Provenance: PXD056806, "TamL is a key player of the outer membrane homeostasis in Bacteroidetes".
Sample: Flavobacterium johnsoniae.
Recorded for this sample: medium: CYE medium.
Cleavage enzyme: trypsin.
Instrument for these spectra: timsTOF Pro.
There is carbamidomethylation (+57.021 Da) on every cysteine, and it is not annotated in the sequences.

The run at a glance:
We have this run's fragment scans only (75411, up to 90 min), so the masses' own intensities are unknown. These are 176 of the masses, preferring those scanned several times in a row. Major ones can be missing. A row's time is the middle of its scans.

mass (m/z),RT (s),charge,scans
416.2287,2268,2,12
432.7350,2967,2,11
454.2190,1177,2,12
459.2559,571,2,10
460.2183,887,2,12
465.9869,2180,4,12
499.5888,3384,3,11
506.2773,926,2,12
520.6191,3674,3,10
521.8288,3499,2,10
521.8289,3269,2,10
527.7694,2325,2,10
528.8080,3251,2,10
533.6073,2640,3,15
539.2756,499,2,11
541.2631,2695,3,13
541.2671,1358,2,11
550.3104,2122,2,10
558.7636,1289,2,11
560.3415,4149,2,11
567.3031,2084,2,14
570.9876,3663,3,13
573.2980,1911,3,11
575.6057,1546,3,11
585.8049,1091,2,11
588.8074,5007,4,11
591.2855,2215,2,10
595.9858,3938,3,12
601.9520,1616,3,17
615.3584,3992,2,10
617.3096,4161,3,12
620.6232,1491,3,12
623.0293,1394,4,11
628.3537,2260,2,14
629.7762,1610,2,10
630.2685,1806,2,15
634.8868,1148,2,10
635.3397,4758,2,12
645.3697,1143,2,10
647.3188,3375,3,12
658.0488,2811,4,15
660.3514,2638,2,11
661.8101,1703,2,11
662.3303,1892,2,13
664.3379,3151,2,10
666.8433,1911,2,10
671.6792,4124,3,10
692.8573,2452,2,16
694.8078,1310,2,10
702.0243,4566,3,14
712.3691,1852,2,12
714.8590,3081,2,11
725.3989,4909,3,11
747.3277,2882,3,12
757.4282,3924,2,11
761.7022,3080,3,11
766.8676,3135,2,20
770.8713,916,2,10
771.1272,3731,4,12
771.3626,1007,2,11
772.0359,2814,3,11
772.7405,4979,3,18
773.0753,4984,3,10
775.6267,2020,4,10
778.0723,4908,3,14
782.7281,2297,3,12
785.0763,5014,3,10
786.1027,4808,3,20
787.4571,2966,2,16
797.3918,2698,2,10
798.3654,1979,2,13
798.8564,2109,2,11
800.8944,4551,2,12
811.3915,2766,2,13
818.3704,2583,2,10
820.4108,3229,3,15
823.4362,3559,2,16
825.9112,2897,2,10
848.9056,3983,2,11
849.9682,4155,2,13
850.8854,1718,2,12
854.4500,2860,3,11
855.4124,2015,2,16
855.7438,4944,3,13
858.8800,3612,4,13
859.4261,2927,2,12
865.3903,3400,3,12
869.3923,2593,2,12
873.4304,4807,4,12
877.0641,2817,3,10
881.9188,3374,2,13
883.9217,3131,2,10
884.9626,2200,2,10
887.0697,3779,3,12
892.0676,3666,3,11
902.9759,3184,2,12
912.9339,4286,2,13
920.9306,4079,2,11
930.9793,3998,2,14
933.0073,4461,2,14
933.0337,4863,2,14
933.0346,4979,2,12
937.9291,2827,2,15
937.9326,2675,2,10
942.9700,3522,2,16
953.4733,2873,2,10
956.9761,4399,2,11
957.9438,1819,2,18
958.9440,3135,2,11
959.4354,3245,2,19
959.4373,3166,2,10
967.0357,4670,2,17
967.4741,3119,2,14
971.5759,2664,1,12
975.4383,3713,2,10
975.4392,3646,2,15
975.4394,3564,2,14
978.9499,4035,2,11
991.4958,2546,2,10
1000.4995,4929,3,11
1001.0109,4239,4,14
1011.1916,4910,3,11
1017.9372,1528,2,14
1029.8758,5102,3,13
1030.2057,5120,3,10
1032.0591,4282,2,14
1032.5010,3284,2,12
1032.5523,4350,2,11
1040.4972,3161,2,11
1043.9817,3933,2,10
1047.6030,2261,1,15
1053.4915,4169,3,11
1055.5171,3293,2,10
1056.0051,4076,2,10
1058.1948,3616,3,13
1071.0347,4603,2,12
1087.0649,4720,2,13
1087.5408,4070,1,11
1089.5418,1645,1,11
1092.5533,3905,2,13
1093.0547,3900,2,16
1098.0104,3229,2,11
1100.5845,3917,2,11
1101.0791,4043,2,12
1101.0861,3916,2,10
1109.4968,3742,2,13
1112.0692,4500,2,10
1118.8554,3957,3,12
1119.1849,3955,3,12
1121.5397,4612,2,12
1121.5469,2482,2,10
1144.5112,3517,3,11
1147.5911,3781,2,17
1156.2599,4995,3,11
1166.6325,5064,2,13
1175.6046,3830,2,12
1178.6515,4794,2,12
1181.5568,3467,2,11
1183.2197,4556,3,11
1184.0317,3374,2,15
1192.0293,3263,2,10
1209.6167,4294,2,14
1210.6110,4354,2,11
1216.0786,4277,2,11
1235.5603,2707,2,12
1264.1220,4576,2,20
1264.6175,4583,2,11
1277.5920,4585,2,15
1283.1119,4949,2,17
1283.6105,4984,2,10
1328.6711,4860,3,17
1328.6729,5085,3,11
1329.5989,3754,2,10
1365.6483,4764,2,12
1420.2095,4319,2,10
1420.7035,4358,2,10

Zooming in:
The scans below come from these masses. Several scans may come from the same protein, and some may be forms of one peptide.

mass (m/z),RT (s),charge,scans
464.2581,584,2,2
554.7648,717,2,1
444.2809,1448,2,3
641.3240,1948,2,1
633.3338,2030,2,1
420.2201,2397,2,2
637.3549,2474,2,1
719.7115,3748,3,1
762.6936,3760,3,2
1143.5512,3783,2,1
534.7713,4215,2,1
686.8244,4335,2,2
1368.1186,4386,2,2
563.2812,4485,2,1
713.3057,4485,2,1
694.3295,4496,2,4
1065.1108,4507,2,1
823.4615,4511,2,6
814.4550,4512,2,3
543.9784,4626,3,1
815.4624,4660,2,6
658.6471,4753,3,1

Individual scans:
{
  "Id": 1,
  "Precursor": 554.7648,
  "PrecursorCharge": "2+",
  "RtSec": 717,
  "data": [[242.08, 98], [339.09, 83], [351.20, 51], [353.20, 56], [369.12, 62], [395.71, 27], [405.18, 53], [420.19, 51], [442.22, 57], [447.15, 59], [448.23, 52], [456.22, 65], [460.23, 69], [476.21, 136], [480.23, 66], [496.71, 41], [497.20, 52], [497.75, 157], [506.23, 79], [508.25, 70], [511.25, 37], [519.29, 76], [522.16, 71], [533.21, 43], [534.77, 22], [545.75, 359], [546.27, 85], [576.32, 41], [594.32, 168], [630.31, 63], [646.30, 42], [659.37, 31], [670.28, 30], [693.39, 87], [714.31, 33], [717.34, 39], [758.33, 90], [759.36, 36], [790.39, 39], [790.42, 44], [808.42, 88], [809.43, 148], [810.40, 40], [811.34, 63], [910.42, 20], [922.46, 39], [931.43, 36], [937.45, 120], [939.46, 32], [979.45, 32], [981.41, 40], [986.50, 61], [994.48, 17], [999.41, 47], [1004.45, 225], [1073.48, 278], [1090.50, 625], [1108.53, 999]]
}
What each peak is: y3 (351.20); y7-H2O^2 (395.71); y8-H2O^2 (460.23); b5-H2O (497.20); y9^2 (497.75); y5-H2O (576.32); y5 (594.32); y6 (693.39); b7 (758.33); y7-H2O (790.42); y7 (808.42); y9 (994.48); precursor (1108.53)
Proposed peptide: NGEDVKDGFK, probability 99%
Source protein: Outer membrane protein beta-barrel domain-containing protein (Fjoh_0125, A5FNR0)

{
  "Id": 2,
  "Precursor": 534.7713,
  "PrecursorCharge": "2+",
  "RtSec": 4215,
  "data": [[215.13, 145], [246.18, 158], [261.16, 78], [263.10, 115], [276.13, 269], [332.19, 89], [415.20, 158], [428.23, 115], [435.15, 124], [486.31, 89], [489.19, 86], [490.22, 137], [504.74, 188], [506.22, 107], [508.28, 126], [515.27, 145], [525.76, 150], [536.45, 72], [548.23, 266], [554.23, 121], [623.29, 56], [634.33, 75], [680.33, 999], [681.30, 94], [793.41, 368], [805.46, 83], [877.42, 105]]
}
What each peak is: y2 (246.18); internal DF (263.10); b3 (276.13); internal AFL (332.19); b5-H2O (428.23); internal GDFD (435.15); y4 (508.28); precursor-H2O^2 (525.76); y5 (623.29); y6 (680.33); y7 (793.41)
Proposed peptide: GAFLGDFDVK, probability 99%
Source protein: Outer membrane protein beta-barrel domain-containing protein (Fjoh_0125, A5FNR0)

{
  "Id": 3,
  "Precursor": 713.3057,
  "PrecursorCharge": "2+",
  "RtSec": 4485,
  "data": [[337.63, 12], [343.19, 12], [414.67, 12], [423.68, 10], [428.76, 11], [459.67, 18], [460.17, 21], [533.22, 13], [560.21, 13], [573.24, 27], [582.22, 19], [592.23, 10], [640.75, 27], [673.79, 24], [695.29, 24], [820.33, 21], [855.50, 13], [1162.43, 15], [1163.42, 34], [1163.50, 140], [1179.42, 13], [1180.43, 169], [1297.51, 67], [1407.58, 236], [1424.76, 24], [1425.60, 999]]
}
What each peak is: y3-H2O (343.19); y11-H2O^2 (573.24); b11-H2O (1162.43); y11 (1163.50); b11 (1180.43); precursor (1425.60)
Proposed peptide: FDGGAFLGDFDVK plus a calcium ion in place of two protons (+37.947 Da), site not determined, probability 35%
Source protein: Outer membrane protein beta-barrel domain-containing protein (Fjoh_0125, A5FNR0), if the peptide is right

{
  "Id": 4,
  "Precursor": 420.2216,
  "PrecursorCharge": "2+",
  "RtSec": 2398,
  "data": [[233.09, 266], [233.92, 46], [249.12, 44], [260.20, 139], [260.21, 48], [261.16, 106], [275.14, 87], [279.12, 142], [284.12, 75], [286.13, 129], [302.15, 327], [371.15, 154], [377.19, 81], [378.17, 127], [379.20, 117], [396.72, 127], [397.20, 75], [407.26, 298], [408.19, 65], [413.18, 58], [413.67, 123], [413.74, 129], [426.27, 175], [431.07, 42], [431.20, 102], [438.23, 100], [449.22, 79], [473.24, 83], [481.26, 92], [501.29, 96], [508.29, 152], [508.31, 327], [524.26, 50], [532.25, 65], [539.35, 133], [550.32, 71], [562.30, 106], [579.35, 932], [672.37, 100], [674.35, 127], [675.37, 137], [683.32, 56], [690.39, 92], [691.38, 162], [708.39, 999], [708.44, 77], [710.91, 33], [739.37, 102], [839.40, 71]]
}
What each peak is: a2 (233.09); y2 (260.20); internal FL (261.16); y3 (407.26); y4 (508.31); y5 (579.35); y6-H2O (690.39); y6 (708.39)
Proposed peptide: MEATFLK, probability 99%
Source protein: Nicotinate phosphoribosyltransferase (pncB, A0A1M5P343)

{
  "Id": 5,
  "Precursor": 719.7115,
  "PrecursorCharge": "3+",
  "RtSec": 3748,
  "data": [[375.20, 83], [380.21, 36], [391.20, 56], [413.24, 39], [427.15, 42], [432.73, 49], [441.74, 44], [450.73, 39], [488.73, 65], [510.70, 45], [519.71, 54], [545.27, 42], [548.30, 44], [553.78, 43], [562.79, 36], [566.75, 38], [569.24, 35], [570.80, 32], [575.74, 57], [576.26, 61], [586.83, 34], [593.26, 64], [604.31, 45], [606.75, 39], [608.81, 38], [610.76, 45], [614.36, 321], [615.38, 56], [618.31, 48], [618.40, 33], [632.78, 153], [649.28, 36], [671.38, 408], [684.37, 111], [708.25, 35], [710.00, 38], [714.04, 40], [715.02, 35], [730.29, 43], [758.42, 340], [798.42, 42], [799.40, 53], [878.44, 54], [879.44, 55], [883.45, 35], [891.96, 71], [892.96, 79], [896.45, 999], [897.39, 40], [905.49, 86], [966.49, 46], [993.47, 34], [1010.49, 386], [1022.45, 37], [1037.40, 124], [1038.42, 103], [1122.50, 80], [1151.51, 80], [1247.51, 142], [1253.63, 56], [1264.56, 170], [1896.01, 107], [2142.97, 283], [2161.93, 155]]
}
What each peak is: b3 (375.20); b7^2 (391.20); b11-NH3^2 (553.78); y6 (614.36); b12-NH3^2 (618.31); y7 (671.38); precursor-NH3^3 (714.04); y8 (758.42); y18-NH3^2 (883.45); y18^2 (891.96); y9 (905.49); y19 (1896.01)
Proposed peptide: NFIATHPIAGTEFSGPSAAIR, probability 90%
Source protein: Prephenate dehydrogenase (BKM63_03930, A0A1J7BY93)
Likely interfering peptide: KSDDFQDSNLNPDYLNFK/3 at m/z 720.67, with b5 (593.26); y5 (684.37); y6 (799.40); y7 (896.45); y8 (1010.49)

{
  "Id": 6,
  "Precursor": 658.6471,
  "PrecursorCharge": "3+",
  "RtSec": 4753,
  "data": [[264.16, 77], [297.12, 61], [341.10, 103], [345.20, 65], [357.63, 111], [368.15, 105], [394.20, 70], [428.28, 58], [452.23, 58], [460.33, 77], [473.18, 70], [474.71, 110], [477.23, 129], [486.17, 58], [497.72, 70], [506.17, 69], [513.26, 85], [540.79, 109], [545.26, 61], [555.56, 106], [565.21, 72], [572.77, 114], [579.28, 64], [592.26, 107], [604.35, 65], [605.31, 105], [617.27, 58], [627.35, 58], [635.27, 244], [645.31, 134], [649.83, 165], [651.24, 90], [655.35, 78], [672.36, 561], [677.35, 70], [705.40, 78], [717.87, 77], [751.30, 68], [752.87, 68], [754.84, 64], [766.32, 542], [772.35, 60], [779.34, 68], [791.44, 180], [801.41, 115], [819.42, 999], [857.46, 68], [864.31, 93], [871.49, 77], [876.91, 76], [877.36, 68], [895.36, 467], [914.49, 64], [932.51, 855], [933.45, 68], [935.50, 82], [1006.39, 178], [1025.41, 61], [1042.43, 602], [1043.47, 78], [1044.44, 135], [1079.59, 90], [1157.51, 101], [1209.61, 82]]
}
What each peak is: internal LDTF (477.23); internal MENM (506.17); y5-H2O (617.27); y5 (635.27); b6 (672.36); y6 (766.32); b7-H2O (801.41); b7 (819.42); y7-H2O (877.36); y7 (895.36); b8-H2O (914.49); b8 (932.51); y8-NH3 (1025.41); y8 (1042.43); b9 (1079.59)
Proposed peptide: KVDLDTFLFEMENMNK, probability 90%
Source protein: Tellurite resistance protein TerB (SAMN05444388_11152, A0A1M5TAX4)

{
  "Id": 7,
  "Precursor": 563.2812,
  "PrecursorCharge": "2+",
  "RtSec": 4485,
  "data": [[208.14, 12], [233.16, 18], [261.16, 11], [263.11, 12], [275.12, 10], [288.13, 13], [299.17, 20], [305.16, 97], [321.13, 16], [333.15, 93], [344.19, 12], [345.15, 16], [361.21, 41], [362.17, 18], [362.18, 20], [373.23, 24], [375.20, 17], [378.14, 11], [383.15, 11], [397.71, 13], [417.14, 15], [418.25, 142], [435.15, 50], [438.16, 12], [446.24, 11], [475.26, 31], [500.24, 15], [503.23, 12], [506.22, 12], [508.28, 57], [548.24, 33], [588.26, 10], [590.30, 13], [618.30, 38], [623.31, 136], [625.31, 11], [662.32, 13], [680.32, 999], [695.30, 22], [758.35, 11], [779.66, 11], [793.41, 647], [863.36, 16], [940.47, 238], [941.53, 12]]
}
Against scan 2, this peptide measures about 57.02 Da heavier. Recurring here: scan 2's y4, y5, y6 and y7. Moved by the same mass: scan 2's b3 to 333.15 (b4 here).
What each peak is: internal FL (261.16); a4 (305.16); b4 (333.15); y3 (361.21); a5 (418.25); internal GDFD (435.15); b5 (446.24); y4 (508.28); a7 (590.30); b7 (618.30); y5 (623.31); y6-H2O (662.32); y6 (680.32); y7 (793.41); y8 (940.47)
Proposed peptide: GGAFLGDFDVK, probability 99%
Source protein: Outer membrane protein beta-barrel domain-containing protein (Fjoh_0125, A5FNR0)

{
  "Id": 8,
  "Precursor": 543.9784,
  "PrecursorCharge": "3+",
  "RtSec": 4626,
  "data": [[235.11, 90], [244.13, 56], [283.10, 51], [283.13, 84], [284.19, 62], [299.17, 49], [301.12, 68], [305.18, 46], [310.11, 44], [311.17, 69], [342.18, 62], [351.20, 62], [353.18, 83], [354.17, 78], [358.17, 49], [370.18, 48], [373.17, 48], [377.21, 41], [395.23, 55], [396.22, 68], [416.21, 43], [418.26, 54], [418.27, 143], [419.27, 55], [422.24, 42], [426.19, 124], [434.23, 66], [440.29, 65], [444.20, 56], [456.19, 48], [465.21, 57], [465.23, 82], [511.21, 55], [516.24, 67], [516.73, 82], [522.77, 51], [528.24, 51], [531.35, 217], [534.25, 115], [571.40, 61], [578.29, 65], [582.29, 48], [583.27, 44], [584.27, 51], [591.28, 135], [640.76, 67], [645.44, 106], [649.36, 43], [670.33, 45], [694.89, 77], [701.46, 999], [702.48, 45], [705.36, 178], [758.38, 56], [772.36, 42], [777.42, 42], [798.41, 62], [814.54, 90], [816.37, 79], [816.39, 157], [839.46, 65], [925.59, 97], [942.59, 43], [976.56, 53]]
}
What each peak is: b2 (235.11); internal QLG (299.17); y3 (305.18); y4 (418.27); b5-H2O (516.24); y5 (531.35); b5 (534.25); b6 (591.28); y7 (701.46); y8 (814.54); b8 (816.39); y9-NH3 (925.59); y9 (942.59)
Proposed peptide: FSVEAGPQLGILLSAK, probability 99%
Source protein: Outer membrane protein beta-barrel domain-containing protein (Fjoh_0125, A5FNR0)

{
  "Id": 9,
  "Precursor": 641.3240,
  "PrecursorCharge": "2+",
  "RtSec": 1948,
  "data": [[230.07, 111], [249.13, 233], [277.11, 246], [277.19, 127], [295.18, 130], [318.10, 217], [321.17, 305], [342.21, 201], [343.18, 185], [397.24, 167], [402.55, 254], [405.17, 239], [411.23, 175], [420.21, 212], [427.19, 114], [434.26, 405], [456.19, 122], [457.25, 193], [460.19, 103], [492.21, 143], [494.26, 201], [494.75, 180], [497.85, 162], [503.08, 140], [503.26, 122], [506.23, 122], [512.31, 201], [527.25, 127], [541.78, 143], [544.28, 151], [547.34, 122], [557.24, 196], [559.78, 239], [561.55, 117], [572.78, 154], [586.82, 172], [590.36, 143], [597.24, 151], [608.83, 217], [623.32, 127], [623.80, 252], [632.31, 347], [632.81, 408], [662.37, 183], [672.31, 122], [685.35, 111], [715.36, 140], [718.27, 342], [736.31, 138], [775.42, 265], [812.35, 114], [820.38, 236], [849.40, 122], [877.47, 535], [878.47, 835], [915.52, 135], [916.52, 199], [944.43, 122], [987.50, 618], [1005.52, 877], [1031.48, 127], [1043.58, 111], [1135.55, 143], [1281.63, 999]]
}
What each peak is: a2 (249.13); b2 (277.11); y3 (321.17); b3 (405.17); y4 (434.26); y9-H2O^2 (494.26); y9-NH3^2 (494.75); y9^2 (503.26); b4 (506.23); y5 (547.34); precursor-H2O^2 (632.31); precursor-NH3^2 (632.81); y6 (662.37); b6-NH3 (718.27); y8 (877.47); b8-NH3 (944.43); y9-H2O (987.50); y9 (1005.52); b9-NH3 (1031.48); precursor (1281.63)
Proposed peptide: FEQTNDIISSK, probability 99%
Source protein: PorV/PorQ family protein (SAMN05444388_103276, A0A1M5KZV2)

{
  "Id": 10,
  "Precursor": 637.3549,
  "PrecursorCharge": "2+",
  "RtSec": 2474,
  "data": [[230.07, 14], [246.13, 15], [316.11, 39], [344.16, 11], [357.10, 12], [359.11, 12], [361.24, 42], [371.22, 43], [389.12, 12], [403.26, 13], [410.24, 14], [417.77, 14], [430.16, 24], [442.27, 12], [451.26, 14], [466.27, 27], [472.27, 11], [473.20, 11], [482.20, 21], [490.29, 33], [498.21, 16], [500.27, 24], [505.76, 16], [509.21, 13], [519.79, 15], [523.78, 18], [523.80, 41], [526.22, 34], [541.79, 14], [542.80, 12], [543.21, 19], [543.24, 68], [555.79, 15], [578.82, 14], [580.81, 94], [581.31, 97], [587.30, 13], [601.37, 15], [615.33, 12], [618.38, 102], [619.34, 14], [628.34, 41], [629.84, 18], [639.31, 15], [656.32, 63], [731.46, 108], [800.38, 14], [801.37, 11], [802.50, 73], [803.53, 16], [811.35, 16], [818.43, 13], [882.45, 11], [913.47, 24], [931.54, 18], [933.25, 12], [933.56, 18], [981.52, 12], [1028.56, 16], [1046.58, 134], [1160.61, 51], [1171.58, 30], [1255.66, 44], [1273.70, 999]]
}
What each peak is: internal DEA (316.11); y3 (361.24); internal NDEA (430.16); internal EAIK (442.27); y8^2 (466.27); y4-H2O (472.27); y4 (490.29); y9^2 (523.80); b5-NH3 (526.22); b5 (543.24); b10-NH3^2 (555.79); y10^2 (580.81); y10^2 13C (581.31); y5 (618.38); precursor-H2O^2 (628.34); b6-NH3 (639.31); b6 (656.32); y6 (731.46); y7 (802.50); b8 (913.47); y8 (931.54); y9-H2O (1028.56); y9 (1046.58); y10 (1160.61); precursor (1273.70)
Proposed peptide: LNDEAIKELTK, probability 99%
Source protein: Nicotinate phosphoribosyltransferase (pncB, A0A1M5P343)

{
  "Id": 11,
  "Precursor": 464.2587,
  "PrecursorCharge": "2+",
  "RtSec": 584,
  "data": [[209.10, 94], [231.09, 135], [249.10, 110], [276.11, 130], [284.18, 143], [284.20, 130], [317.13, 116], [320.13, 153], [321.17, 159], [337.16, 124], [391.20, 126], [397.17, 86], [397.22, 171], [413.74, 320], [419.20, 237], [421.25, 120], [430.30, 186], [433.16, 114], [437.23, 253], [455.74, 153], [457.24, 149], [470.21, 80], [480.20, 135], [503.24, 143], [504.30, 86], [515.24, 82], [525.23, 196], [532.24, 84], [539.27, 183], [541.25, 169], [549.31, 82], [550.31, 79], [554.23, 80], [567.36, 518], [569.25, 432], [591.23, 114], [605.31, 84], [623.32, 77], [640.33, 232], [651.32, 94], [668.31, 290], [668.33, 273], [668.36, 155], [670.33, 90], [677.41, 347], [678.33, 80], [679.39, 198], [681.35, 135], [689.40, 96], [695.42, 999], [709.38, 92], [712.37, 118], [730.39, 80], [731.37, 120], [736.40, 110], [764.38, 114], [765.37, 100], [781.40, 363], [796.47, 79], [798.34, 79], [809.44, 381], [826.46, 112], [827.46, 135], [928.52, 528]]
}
What each peak is: y5^2 (284.18); internal QHA (337.16); b7^2 (391.20); internal MQH (397.17); y7^2 (413.74); internal HAVI (421.25); y4 (430.30); precursor-NH3^2 (455.74); b4-H2O (480.20); a5 (541.25); y5 (567.36); b5 (569.25); b6 (668.31); y6 (695.42); b7-NH3 (764.38); b7 (781.40); y7-NH3 (809.44); y7 (826.46)
Proposed peptide: TMQHAVIK, probability 99%
Source protein: Nicotinate phosphoribosyltransferase (pncB, A0A1M5P343)

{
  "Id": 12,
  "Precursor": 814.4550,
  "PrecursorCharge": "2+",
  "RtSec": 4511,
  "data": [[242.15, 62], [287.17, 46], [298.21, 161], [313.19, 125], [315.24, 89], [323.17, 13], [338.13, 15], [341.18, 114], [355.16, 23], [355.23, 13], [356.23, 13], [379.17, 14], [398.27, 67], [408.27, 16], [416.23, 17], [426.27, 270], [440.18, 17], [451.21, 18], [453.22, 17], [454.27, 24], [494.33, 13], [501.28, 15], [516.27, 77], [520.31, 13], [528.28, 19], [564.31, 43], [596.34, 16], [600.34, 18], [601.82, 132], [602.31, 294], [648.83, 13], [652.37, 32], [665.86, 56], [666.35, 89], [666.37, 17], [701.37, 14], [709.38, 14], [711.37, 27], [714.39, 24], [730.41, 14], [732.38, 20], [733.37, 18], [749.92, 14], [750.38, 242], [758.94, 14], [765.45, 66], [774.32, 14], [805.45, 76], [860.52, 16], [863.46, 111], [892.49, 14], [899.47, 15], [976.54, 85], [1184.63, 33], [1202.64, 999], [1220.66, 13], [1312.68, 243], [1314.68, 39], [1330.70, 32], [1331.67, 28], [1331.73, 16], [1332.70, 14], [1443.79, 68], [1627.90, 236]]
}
What each peak is: y3 (287.17); b3 (298.21); internal AIQ (313.19); internal QPE (355.16); a4 (398.27); b4 (426.27); y5 (516.27); internal PELLF (600.34); y11^2 (601.82); b6 (652.37); y12^2 (665.86); y12^2 13C (666.35); y7-H2O (732.38); y7 (750.38); b7 (765.45); precursor-H2O^2 (805.45); b8-H2O (860.52); y8 (863.46); y9 (976.54); y11-H2O (1184.63); y11 (1202.64); y12-H2O (1312.68); y12 (1330.70); y13 (1443.79); precursor (1627.90)
Proposed peptide: LAIQPELLFSTQGT(-h2o)K, probability 75% / LAIQPELLFST(-h2o)QGTK, probability 10%
Positional isomers that this scan does not fully resolve.
Source protein: Outer membrane protein beta-barrel domain-containing protein (Fjoh_0125, A5FNR0)

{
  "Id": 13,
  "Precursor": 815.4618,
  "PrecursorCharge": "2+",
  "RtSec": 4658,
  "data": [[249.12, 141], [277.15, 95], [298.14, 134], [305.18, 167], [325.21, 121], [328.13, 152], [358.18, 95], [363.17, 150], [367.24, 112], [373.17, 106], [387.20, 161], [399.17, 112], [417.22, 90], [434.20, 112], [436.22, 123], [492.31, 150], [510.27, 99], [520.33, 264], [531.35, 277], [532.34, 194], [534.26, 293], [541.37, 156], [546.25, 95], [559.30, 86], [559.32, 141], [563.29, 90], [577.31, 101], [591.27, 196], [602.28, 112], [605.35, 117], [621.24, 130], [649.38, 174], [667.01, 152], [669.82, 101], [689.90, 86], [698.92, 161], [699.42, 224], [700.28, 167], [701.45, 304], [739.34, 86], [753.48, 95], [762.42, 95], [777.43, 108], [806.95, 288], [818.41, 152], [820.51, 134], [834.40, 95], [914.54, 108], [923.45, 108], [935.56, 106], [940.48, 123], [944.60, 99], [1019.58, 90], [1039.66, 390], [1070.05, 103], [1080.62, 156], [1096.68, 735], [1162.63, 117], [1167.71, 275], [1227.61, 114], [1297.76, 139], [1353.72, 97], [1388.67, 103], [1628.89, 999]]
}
The same neutral mass as scan 8, at another charge. Shared peaks include that scan's b5, b6, y5 and y7.
What each peak is: y10^2 (520.33); y5 (531.35); b5 (534.26); b6 (591.27); y14-NH3^2 (689.90); y7 (701.45); precursor-NH3^2 (806.95); y10 (1039.66); y11 (1096.68); y12 (1167.71)
Proposed peptide: FSVEAGPQLGILLSAK, probability 90%
Source protein: Outer membrane protein beta-barrel domain-containing protein (Fjoh_0125, A5FNR0)

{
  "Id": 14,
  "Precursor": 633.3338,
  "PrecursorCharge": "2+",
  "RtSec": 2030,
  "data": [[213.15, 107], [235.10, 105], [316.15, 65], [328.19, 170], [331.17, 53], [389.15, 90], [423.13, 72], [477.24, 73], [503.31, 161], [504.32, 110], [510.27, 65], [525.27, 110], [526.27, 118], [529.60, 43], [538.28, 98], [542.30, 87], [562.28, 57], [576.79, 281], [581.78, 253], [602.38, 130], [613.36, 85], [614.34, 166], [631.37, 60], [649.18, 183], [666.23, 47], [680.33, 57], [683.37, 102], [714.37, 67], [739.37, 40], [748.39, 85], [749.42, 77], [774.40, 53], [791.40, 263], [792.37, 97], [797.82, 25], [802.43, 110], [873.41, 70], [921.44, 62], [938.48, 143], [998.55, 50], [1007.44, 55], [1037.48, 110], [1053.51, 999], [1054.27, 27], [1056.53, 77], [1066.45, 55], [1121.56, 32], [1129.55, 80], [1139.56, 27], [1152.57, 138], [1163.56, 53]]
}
What each peak is: b3 (328.19); internal DFC (423.13); y9^2 (576.79); y5-H2O (613.36); y5-NH3 (614.34); y5 (631.37); y6 (791.40); y7-NH3 (921.44); y7 (938.48); y8 (1053.51); y9 (1152.57)
Proposed peptide: IVDFCQDKIK, probability 99%
Source protein: Nicotinate phosphoribosyltransferase (pncB, A0A1M5P343)

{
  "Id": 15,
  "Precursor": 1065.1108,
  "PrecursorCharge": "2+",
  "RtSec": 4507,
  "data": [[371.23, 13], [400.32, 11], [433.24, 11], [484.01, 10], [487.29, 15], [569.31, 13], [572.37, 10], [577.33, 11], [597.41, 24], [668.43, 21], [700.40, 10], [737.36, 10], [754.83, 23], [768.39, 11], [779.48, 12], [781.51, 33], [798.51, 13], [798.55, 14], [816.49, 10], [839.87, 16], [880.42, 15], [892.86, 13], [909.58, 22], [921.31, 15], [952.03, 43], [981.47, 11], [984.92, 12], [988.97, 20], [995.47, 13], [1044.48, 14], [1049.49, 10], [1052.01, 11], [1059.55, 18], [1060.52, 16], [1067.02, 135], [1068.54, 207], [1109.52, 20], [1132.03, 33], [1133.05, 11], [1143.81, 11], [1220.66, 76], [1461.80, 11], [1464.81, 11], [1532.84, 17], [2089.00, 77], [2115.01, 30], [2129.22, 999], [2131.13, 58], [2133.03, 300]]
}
What each peak is: y4 (433.24); b5 (597.41); b6 (668.43); y7 (768.39); b7 (781.51); b8 (909.58); y17^2 (952.03); y11 (1220.66); y13 (1461.80); y14 (1532.84); precursor (2129.22)
Proposed peptide: IIEKLAIQPELLFSTQGTK, probability 90%
Source protein: Outer membrane protein beta-barrel domain-containing protein (Fjoh_0125, A5FNR0)

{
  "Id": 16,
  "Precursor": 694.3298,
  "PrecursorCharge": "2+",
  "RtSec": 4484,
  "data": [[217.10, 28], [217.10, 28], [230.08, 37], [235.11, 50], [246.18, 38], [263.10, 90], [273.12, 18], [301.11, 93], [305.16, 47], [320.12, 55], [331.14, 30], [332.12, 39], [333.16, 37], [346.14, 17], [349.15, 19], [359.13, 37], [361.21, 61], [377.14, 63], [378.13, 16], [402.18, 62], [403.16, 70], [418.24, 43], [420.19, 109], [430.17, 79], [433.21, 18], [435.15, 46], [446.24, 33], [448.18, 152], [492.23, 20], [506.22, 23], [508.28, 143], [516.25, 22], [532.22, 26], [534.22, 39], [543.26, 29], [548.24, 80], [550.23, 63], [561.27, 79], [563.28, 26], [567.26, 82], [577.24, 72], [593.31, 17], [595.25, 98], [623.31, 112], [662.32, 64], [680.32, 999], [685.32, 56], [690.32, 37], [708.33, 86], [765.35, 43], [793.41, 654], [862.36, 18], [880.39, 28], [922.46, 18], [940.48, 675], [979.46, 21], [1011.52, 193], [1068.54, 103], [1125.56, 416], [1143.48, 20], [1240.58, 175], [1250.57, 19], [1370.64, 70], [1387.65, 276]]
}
Against scan 7, the neutral mass is about 262.10 Da heavier. Shared peaks include that scan's y3, y4, y5, y6, y7 and y8. Shifted by that mass: scan 7's b4 to 595.25 (b6 here), b5 to 708.33 (b7 here), b7 to 880.39 (b9 here).
What each peak is: internal DGG (230.08); a2 (235.11); y2 (246.18); b2 (263.10); internal DGGA (301.11); b3 (320.12); internal GGAF (333.16); a4 (349.15); b4-H2O (359.13); y3 (361.21); b4 (377.14); internal DFD (378.13); a5 (420.19); b5-H2O (430.17); internal FLGD (433.21); internal GDFD (435.15); b5 (448.18); y4 (508.28); y11^2 (563.28); a6 (567.26); b6-H2O (577.24); b6 (595.25); y5 (623.31); y6-H2O (662.32); y6 (680.32); precursor-H2O^2 (685.32); b7-H2O (690.32); b7 (708.33); b8 (765.35); y7 (793.41); b9-H2O (862.36); b9 (880.39); y8-H2O (922.46); y8 (940.48); y9 (1011.52); y10 (1068.54); y11 (1125.56); y12 (1240.58); precursor (1387.65)
Proposed peptide: FDGGAFLGDFDVK, probability 99%
Source protein: Outer membrane protein beta-barrel domain-containing protein (Fjoh_0125, A5FNR0)

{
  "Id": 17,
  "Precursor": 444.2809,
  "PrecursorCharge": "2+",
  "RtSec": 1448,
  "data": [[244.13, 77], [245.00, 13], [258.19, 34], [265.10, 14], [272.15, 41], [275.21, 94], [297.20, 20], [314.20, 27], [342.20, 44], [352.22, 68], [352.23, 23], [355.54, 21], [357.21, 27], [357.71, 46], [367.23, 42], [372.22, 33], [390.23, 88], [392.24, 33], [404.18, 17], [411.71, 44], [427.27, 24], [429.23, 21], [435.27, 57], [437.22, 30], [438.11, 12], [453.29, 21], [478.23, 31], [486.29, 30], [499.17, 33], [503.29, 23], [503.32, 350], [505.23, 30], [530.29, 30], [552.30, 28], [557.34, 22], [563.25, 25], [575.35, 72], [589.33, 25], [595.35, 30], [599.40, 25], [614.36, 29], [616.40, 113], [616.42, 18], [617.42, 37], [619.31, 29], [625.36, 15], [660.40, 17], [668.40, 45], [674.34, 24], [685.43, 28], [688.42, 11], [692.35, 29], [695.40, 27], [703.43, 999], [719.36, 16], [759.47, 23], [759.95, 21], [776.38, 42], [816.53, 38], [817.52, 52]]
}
What each peak is: b3 (272.15); y2 (275.21); internal LSL (314.20); internal LID (342.20); y6^2 (352.23); b4-H2O (367.23); y3-H2O (372.22); y3 (390.23); internal SLID (429.23); precursor-H2O^2 (435.27); y4-NH3 (486.29); y4 (503.32); y5 (616.40); y6-H2O (685.43); y6 (703.43)
Proposed peptide: ALSLIDKK, probability 99%
Source protein: Tellurite resistance protein TerB (SAMN05444388_11152, A0A1M5TAX4)

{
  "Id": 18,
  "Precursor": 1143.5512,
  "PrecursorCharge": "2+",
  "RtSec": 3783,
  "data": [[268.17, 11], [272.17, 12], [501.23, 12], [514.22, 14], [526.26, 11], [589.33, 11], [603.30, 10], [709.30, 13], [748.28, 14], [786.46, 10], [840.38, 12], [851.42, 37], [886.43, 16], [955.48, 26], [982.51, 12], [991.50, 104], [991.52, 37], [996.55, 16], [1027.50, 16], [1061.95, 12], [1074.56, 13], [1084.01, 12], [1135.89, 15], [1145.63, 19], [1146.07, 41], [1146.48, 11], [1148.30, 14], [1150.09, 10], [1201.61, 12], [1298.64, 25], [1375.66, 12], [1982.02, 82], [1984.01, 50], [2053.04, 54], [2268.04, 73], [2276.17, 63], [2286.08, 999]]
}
What each peak is: b7-H2O (709.30); b8 (840.38); y7 (851.42); y20-H2O^2 (1084.01); y10 (1201.61); precursor (2286.08)
Proposed peptide: TYGGNSFIGTSNVHFAMVNNR, probability 60%
Source protein: Nicotinate phosphoribosyltransferase (pncB, A0A1M5P343), if the peptide is right

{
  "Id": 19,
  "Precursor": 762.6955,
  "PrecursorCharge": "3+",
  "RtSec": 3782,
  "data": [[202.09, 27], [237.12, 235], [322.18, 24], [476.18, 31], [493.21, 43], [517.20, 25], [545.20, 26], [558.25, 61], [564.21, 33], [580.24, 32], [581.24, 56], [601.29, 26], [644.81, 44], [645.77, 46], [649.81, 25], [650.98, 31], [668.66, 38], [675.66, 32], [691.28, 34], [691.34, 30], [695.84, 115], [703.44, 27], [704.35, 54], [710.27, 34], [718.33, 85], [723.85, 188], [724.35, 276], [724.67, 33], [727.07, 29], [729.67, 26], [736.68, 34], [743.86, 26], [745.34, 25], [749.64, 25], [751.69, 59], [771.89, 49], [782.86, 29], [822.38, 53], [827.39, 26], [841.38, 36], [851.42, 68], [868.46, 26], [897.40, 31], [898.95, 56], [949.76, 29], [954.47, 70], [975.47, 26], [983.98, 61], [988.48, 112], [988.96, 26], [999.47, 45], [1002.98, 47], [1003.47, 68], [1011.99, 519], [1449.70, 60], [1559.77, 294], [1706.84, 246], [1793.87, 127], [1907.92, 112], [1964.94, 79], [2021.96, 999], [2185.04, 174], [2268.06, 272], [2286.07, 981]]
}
What each peak is: b5-NH3 (476.18); b5 (493.21); b6 (580.24); y10^2 (601.29); y11^2 (644.81); y6 (704.35); b7-NH3 (710.27); b14^2 (718.33); y13^2 (723.85); y13^2 13C (724.35); y14-NH3^2 (771.89); b15-H2O^2 (782.86); b8-H2O (822.38); b16^2 (827.39); y7 (851.42); b9 (897.40); y17^2 (954.47); y8 (988.48); b19^2 (999.47); y19-NH3^2 (1002.98); y19-NH3^2 13C (1003.47); y14 (1559.77); y15 (1706.84); y16 (1793.87); y17 (1907.92); y18 (1964.94); y19 (2021.96); y20 (2185.04); precursor (2286.07)
Proposed peptide: TYGGNSFIGTSNVHFAMVNNR, probability 99%
Source protein: Nicotinate phosphoribosyltransferase (pncB, A0A1M5P343)

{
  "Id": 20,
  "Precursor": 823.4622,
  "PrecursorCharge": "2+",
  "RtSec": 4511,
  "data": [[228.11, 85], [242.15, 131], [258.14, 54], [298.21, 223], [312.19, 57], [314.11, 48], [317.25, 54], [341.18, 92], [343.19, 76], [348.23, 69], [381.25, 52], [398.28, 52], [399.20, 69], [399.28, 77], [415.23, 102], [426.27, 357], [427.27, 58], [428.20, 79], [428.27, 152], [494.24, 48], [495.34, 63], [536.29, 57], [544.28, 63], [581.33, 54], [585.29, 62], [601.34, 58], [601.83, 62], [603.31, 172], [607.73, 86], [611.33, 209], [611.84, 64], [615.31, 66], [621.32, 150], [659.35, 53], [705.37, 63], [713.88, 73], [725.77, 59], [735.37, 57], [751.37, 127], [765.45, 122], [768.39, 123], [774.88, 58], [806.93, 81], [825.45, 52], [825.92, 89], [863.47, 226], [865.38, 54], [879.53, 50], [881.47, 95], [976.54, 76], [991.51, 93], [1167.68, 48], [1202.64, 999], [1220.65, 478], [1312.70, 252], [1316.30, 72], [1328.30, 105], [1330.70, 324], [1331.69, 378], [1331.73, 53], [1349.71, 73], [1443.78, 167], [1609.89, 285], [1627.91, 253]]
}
Relative to scan 15, the neutral mass is about 483.30 Da lighter. Shared peaks include that scan's y7 and y11. Shifted by that mass: that scan's b7 to 298.21 (b3 here), b8 to 426.27 (b4 here).
What each peak is: internal IQ (242.15); b3 (298.21); y4-H2O (415.23); b4 (426.27); y6-H2O (603.31); y6 (621.32); b7 (765.45); y7 (768.39); y8-H2O (863.47); y8 (881.47); y9-H2O (976.54); y11-H2O (1202.64); y11 (1220.65); y12-H2O (1330.70); y12-NH3 (1331.69); y13-H2O (1443.78)
Proposed peptide: LAIQPELLFSTQGTK, probability 90%
Source protein: Outer membrane protein beta-barrel domain-containing protein (Fjoh_0125, A5FNR0)

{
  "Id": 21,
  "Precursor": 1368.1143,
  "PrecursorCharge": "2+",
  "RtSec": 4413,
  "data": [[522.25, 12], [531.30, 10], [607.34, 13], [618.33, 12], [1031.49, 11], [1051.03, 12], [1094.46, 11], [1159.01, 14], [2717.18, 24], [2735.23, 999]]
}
What each peak is: y20^2 (1094.46); precursor (2735.23)
Proposed peptide: YTIGLSPLADNADIEN(deam)EGDYYDSAK, probability 25% / YTIGLSPLADN(deam)ADIENEGDYYDSAK, probability 25%
Positional isomers that this scan does not fully resolve.
Source protein: Outer membrane protein beta-barrel domain-containing protein (Fjoh_0125, A5FNR0), if the peptide is right

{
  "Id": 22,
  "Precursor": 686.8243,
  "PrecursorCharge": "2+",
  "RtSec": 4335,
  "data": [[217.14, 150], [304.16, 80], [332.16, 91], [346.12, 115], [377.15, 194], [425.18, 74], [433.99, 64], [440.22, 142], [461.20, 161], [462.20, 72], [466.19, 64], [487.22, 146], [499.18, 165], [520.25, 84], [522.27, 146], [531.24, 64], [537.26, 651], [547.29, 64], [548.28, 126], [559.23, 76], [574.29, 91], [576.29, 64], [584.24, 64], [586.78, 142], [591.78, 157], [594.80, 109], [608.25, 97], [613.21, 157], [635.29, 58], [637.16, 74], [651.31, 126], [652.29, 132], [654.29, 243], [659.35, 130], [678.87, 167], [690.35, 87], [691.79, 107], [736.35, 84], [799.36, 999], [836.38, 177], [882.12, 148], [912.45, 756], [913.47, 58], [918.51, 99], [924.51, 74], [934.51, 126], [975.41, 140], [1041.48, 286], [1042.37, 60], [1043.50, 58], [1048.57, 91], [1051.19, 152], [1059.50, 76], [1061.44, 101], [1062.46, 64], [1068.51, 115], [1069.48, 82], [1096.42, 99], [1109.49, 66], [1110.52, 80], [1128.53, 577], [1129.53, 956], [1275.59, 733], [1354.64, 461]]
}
What each peak is: a2 (217.14); a3 (304.16); b3 (332.16); internal FDN (377.15); b4 (461.20); y4-NH3 (520.25); y4 (537.26); b5 (574.29); y5 (652.29); y6 (799.36); b7 (836.38); y7 (912.45); y8 (1041.48); b9-H2O (1061.44); y9-H2O (1110.52); y9 (1128.53); y10 (1275.59)
Proposed peptide: PFSELFDNEFK, probability 99%
Source protein: Tellurite resistance protein TerB (SAMN05444388_11152, A0A1M5TAX4)

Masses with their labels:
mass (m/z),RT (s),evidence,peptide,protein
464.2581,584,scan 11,TMQHAVIK,pncB
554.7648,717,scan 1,NGEDVKDGFK,Outer membrane protein beta-barrel domain-containing protein (A5FNR0)
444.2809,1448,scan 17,ALSLIDKK,Tellurite resistance protein TerB (A0A1M5TAX4)
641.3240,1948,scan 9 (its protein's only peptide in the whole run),FEQTNDIISSK,PorV/PorQ family protein (A0A1M5KZV2) (rests on one peptide)
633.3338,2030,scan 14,IVDFCQDKIK,pncB
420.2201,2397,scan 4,MEATFLK,pncB
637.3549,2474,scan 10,LNDEAIKELTK,pncB
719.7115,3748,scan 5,NFIATHPIAGTEFSGPSAAIR,Prephenate dehydrogenase (A0A1J7BY93)
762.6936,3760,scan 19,TYGGNSFIGTSNVHFAMVNNR,pncB
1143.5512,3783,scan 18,TYGGNSFIGTSNVHFAMVNNR (uncertain),"pncB, if the peptide is right"
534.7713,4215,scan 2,GAFLGDFDVK,Outer membrane protein beta-barrel domain-containing protein (A5FNR0)
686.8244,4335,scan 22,PFSELFDNEFK,Tellurite resistance protein TerB (A0A1M5TAX4)
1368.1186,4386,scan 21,YTIGLSPLADNADIEN(deam)EGDYYDSAK (only a guess),"Outer membrane protein beta-barrel domain-containing protein (A5FNR0), if the peptide is right"
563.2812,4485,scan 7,GGAFLGDFDVK,Outer membrane protein beta-barrel domain-containing protein (A5FNR0)
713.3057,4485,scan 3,"FDGGAFLGDFDVK and a calcium ion in place of two protons (+37.947 Da), position not fixed by the fragments (only a guess)","Outer membrane protein beta-barrel domain-containing protein (A5FNR0), if the peptide is right"
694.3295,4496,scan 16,FDGGAFLGDFDVK,Outer membrane protein beta-barrel domain-containing protein (A5FNR0)
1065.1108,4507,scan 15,IIEKLAIQPELLFSTQGTK,Outer membrane protein beta-barrel domain-containing protein (A5FNR0)
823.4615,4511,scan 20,LAIQPELLFSTQGTK,Outer membrane protein beta-barrel domain-containing protein (A5FNR0)
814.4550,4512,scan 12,LAIQPELLFSTQGT(-h2o)K (site uncertain),Outer membrane protein beta-barrel domain-containing protein (A5FNR0)
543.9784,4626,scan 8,FSVEAGPQLGILLSAK,Outer membrane protein beta-barrel domain-containing protein (A5FNR0)
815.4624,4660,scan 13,FSVEAGPQLGILLSAK,Outer membrane protein beta-barrel domain-containing protein (A5FNR0)
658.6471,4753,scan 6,KVDLDTFLFEMENMNK,Tellurite resistance protein TerB (A0A1M5TAX4)

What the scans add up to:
- Scans 1, 2, 7, 8, 12, 13, 15, 16 and 20: 7 peptides of Outer membrane protein beta-barrel domain-containing protein (Fjoh_0125, A5FNR0). These scans cover residues 59-90, 108-123 and 125-134 of its 194 residues. Scans 3 and 21 may belong here too.
- Scans 4, 10, 11, 14 and 19: 5 peptides of Nicotinate phosphoribosyltransferase (pncB, A0A1M5P343). These scans cover residues 14-20, 31-38, 154-164, 200-220 and 331-340 of its 404 residues. Scan 18 may belong here too.
- Scans 6, 17 and 22: 3 peptides of Tellurite resistance protein TerB (SAMN05444388_11152, A0A1M5TAX4). These scans cover residues 2-12 and 121-143 of its 143 residues.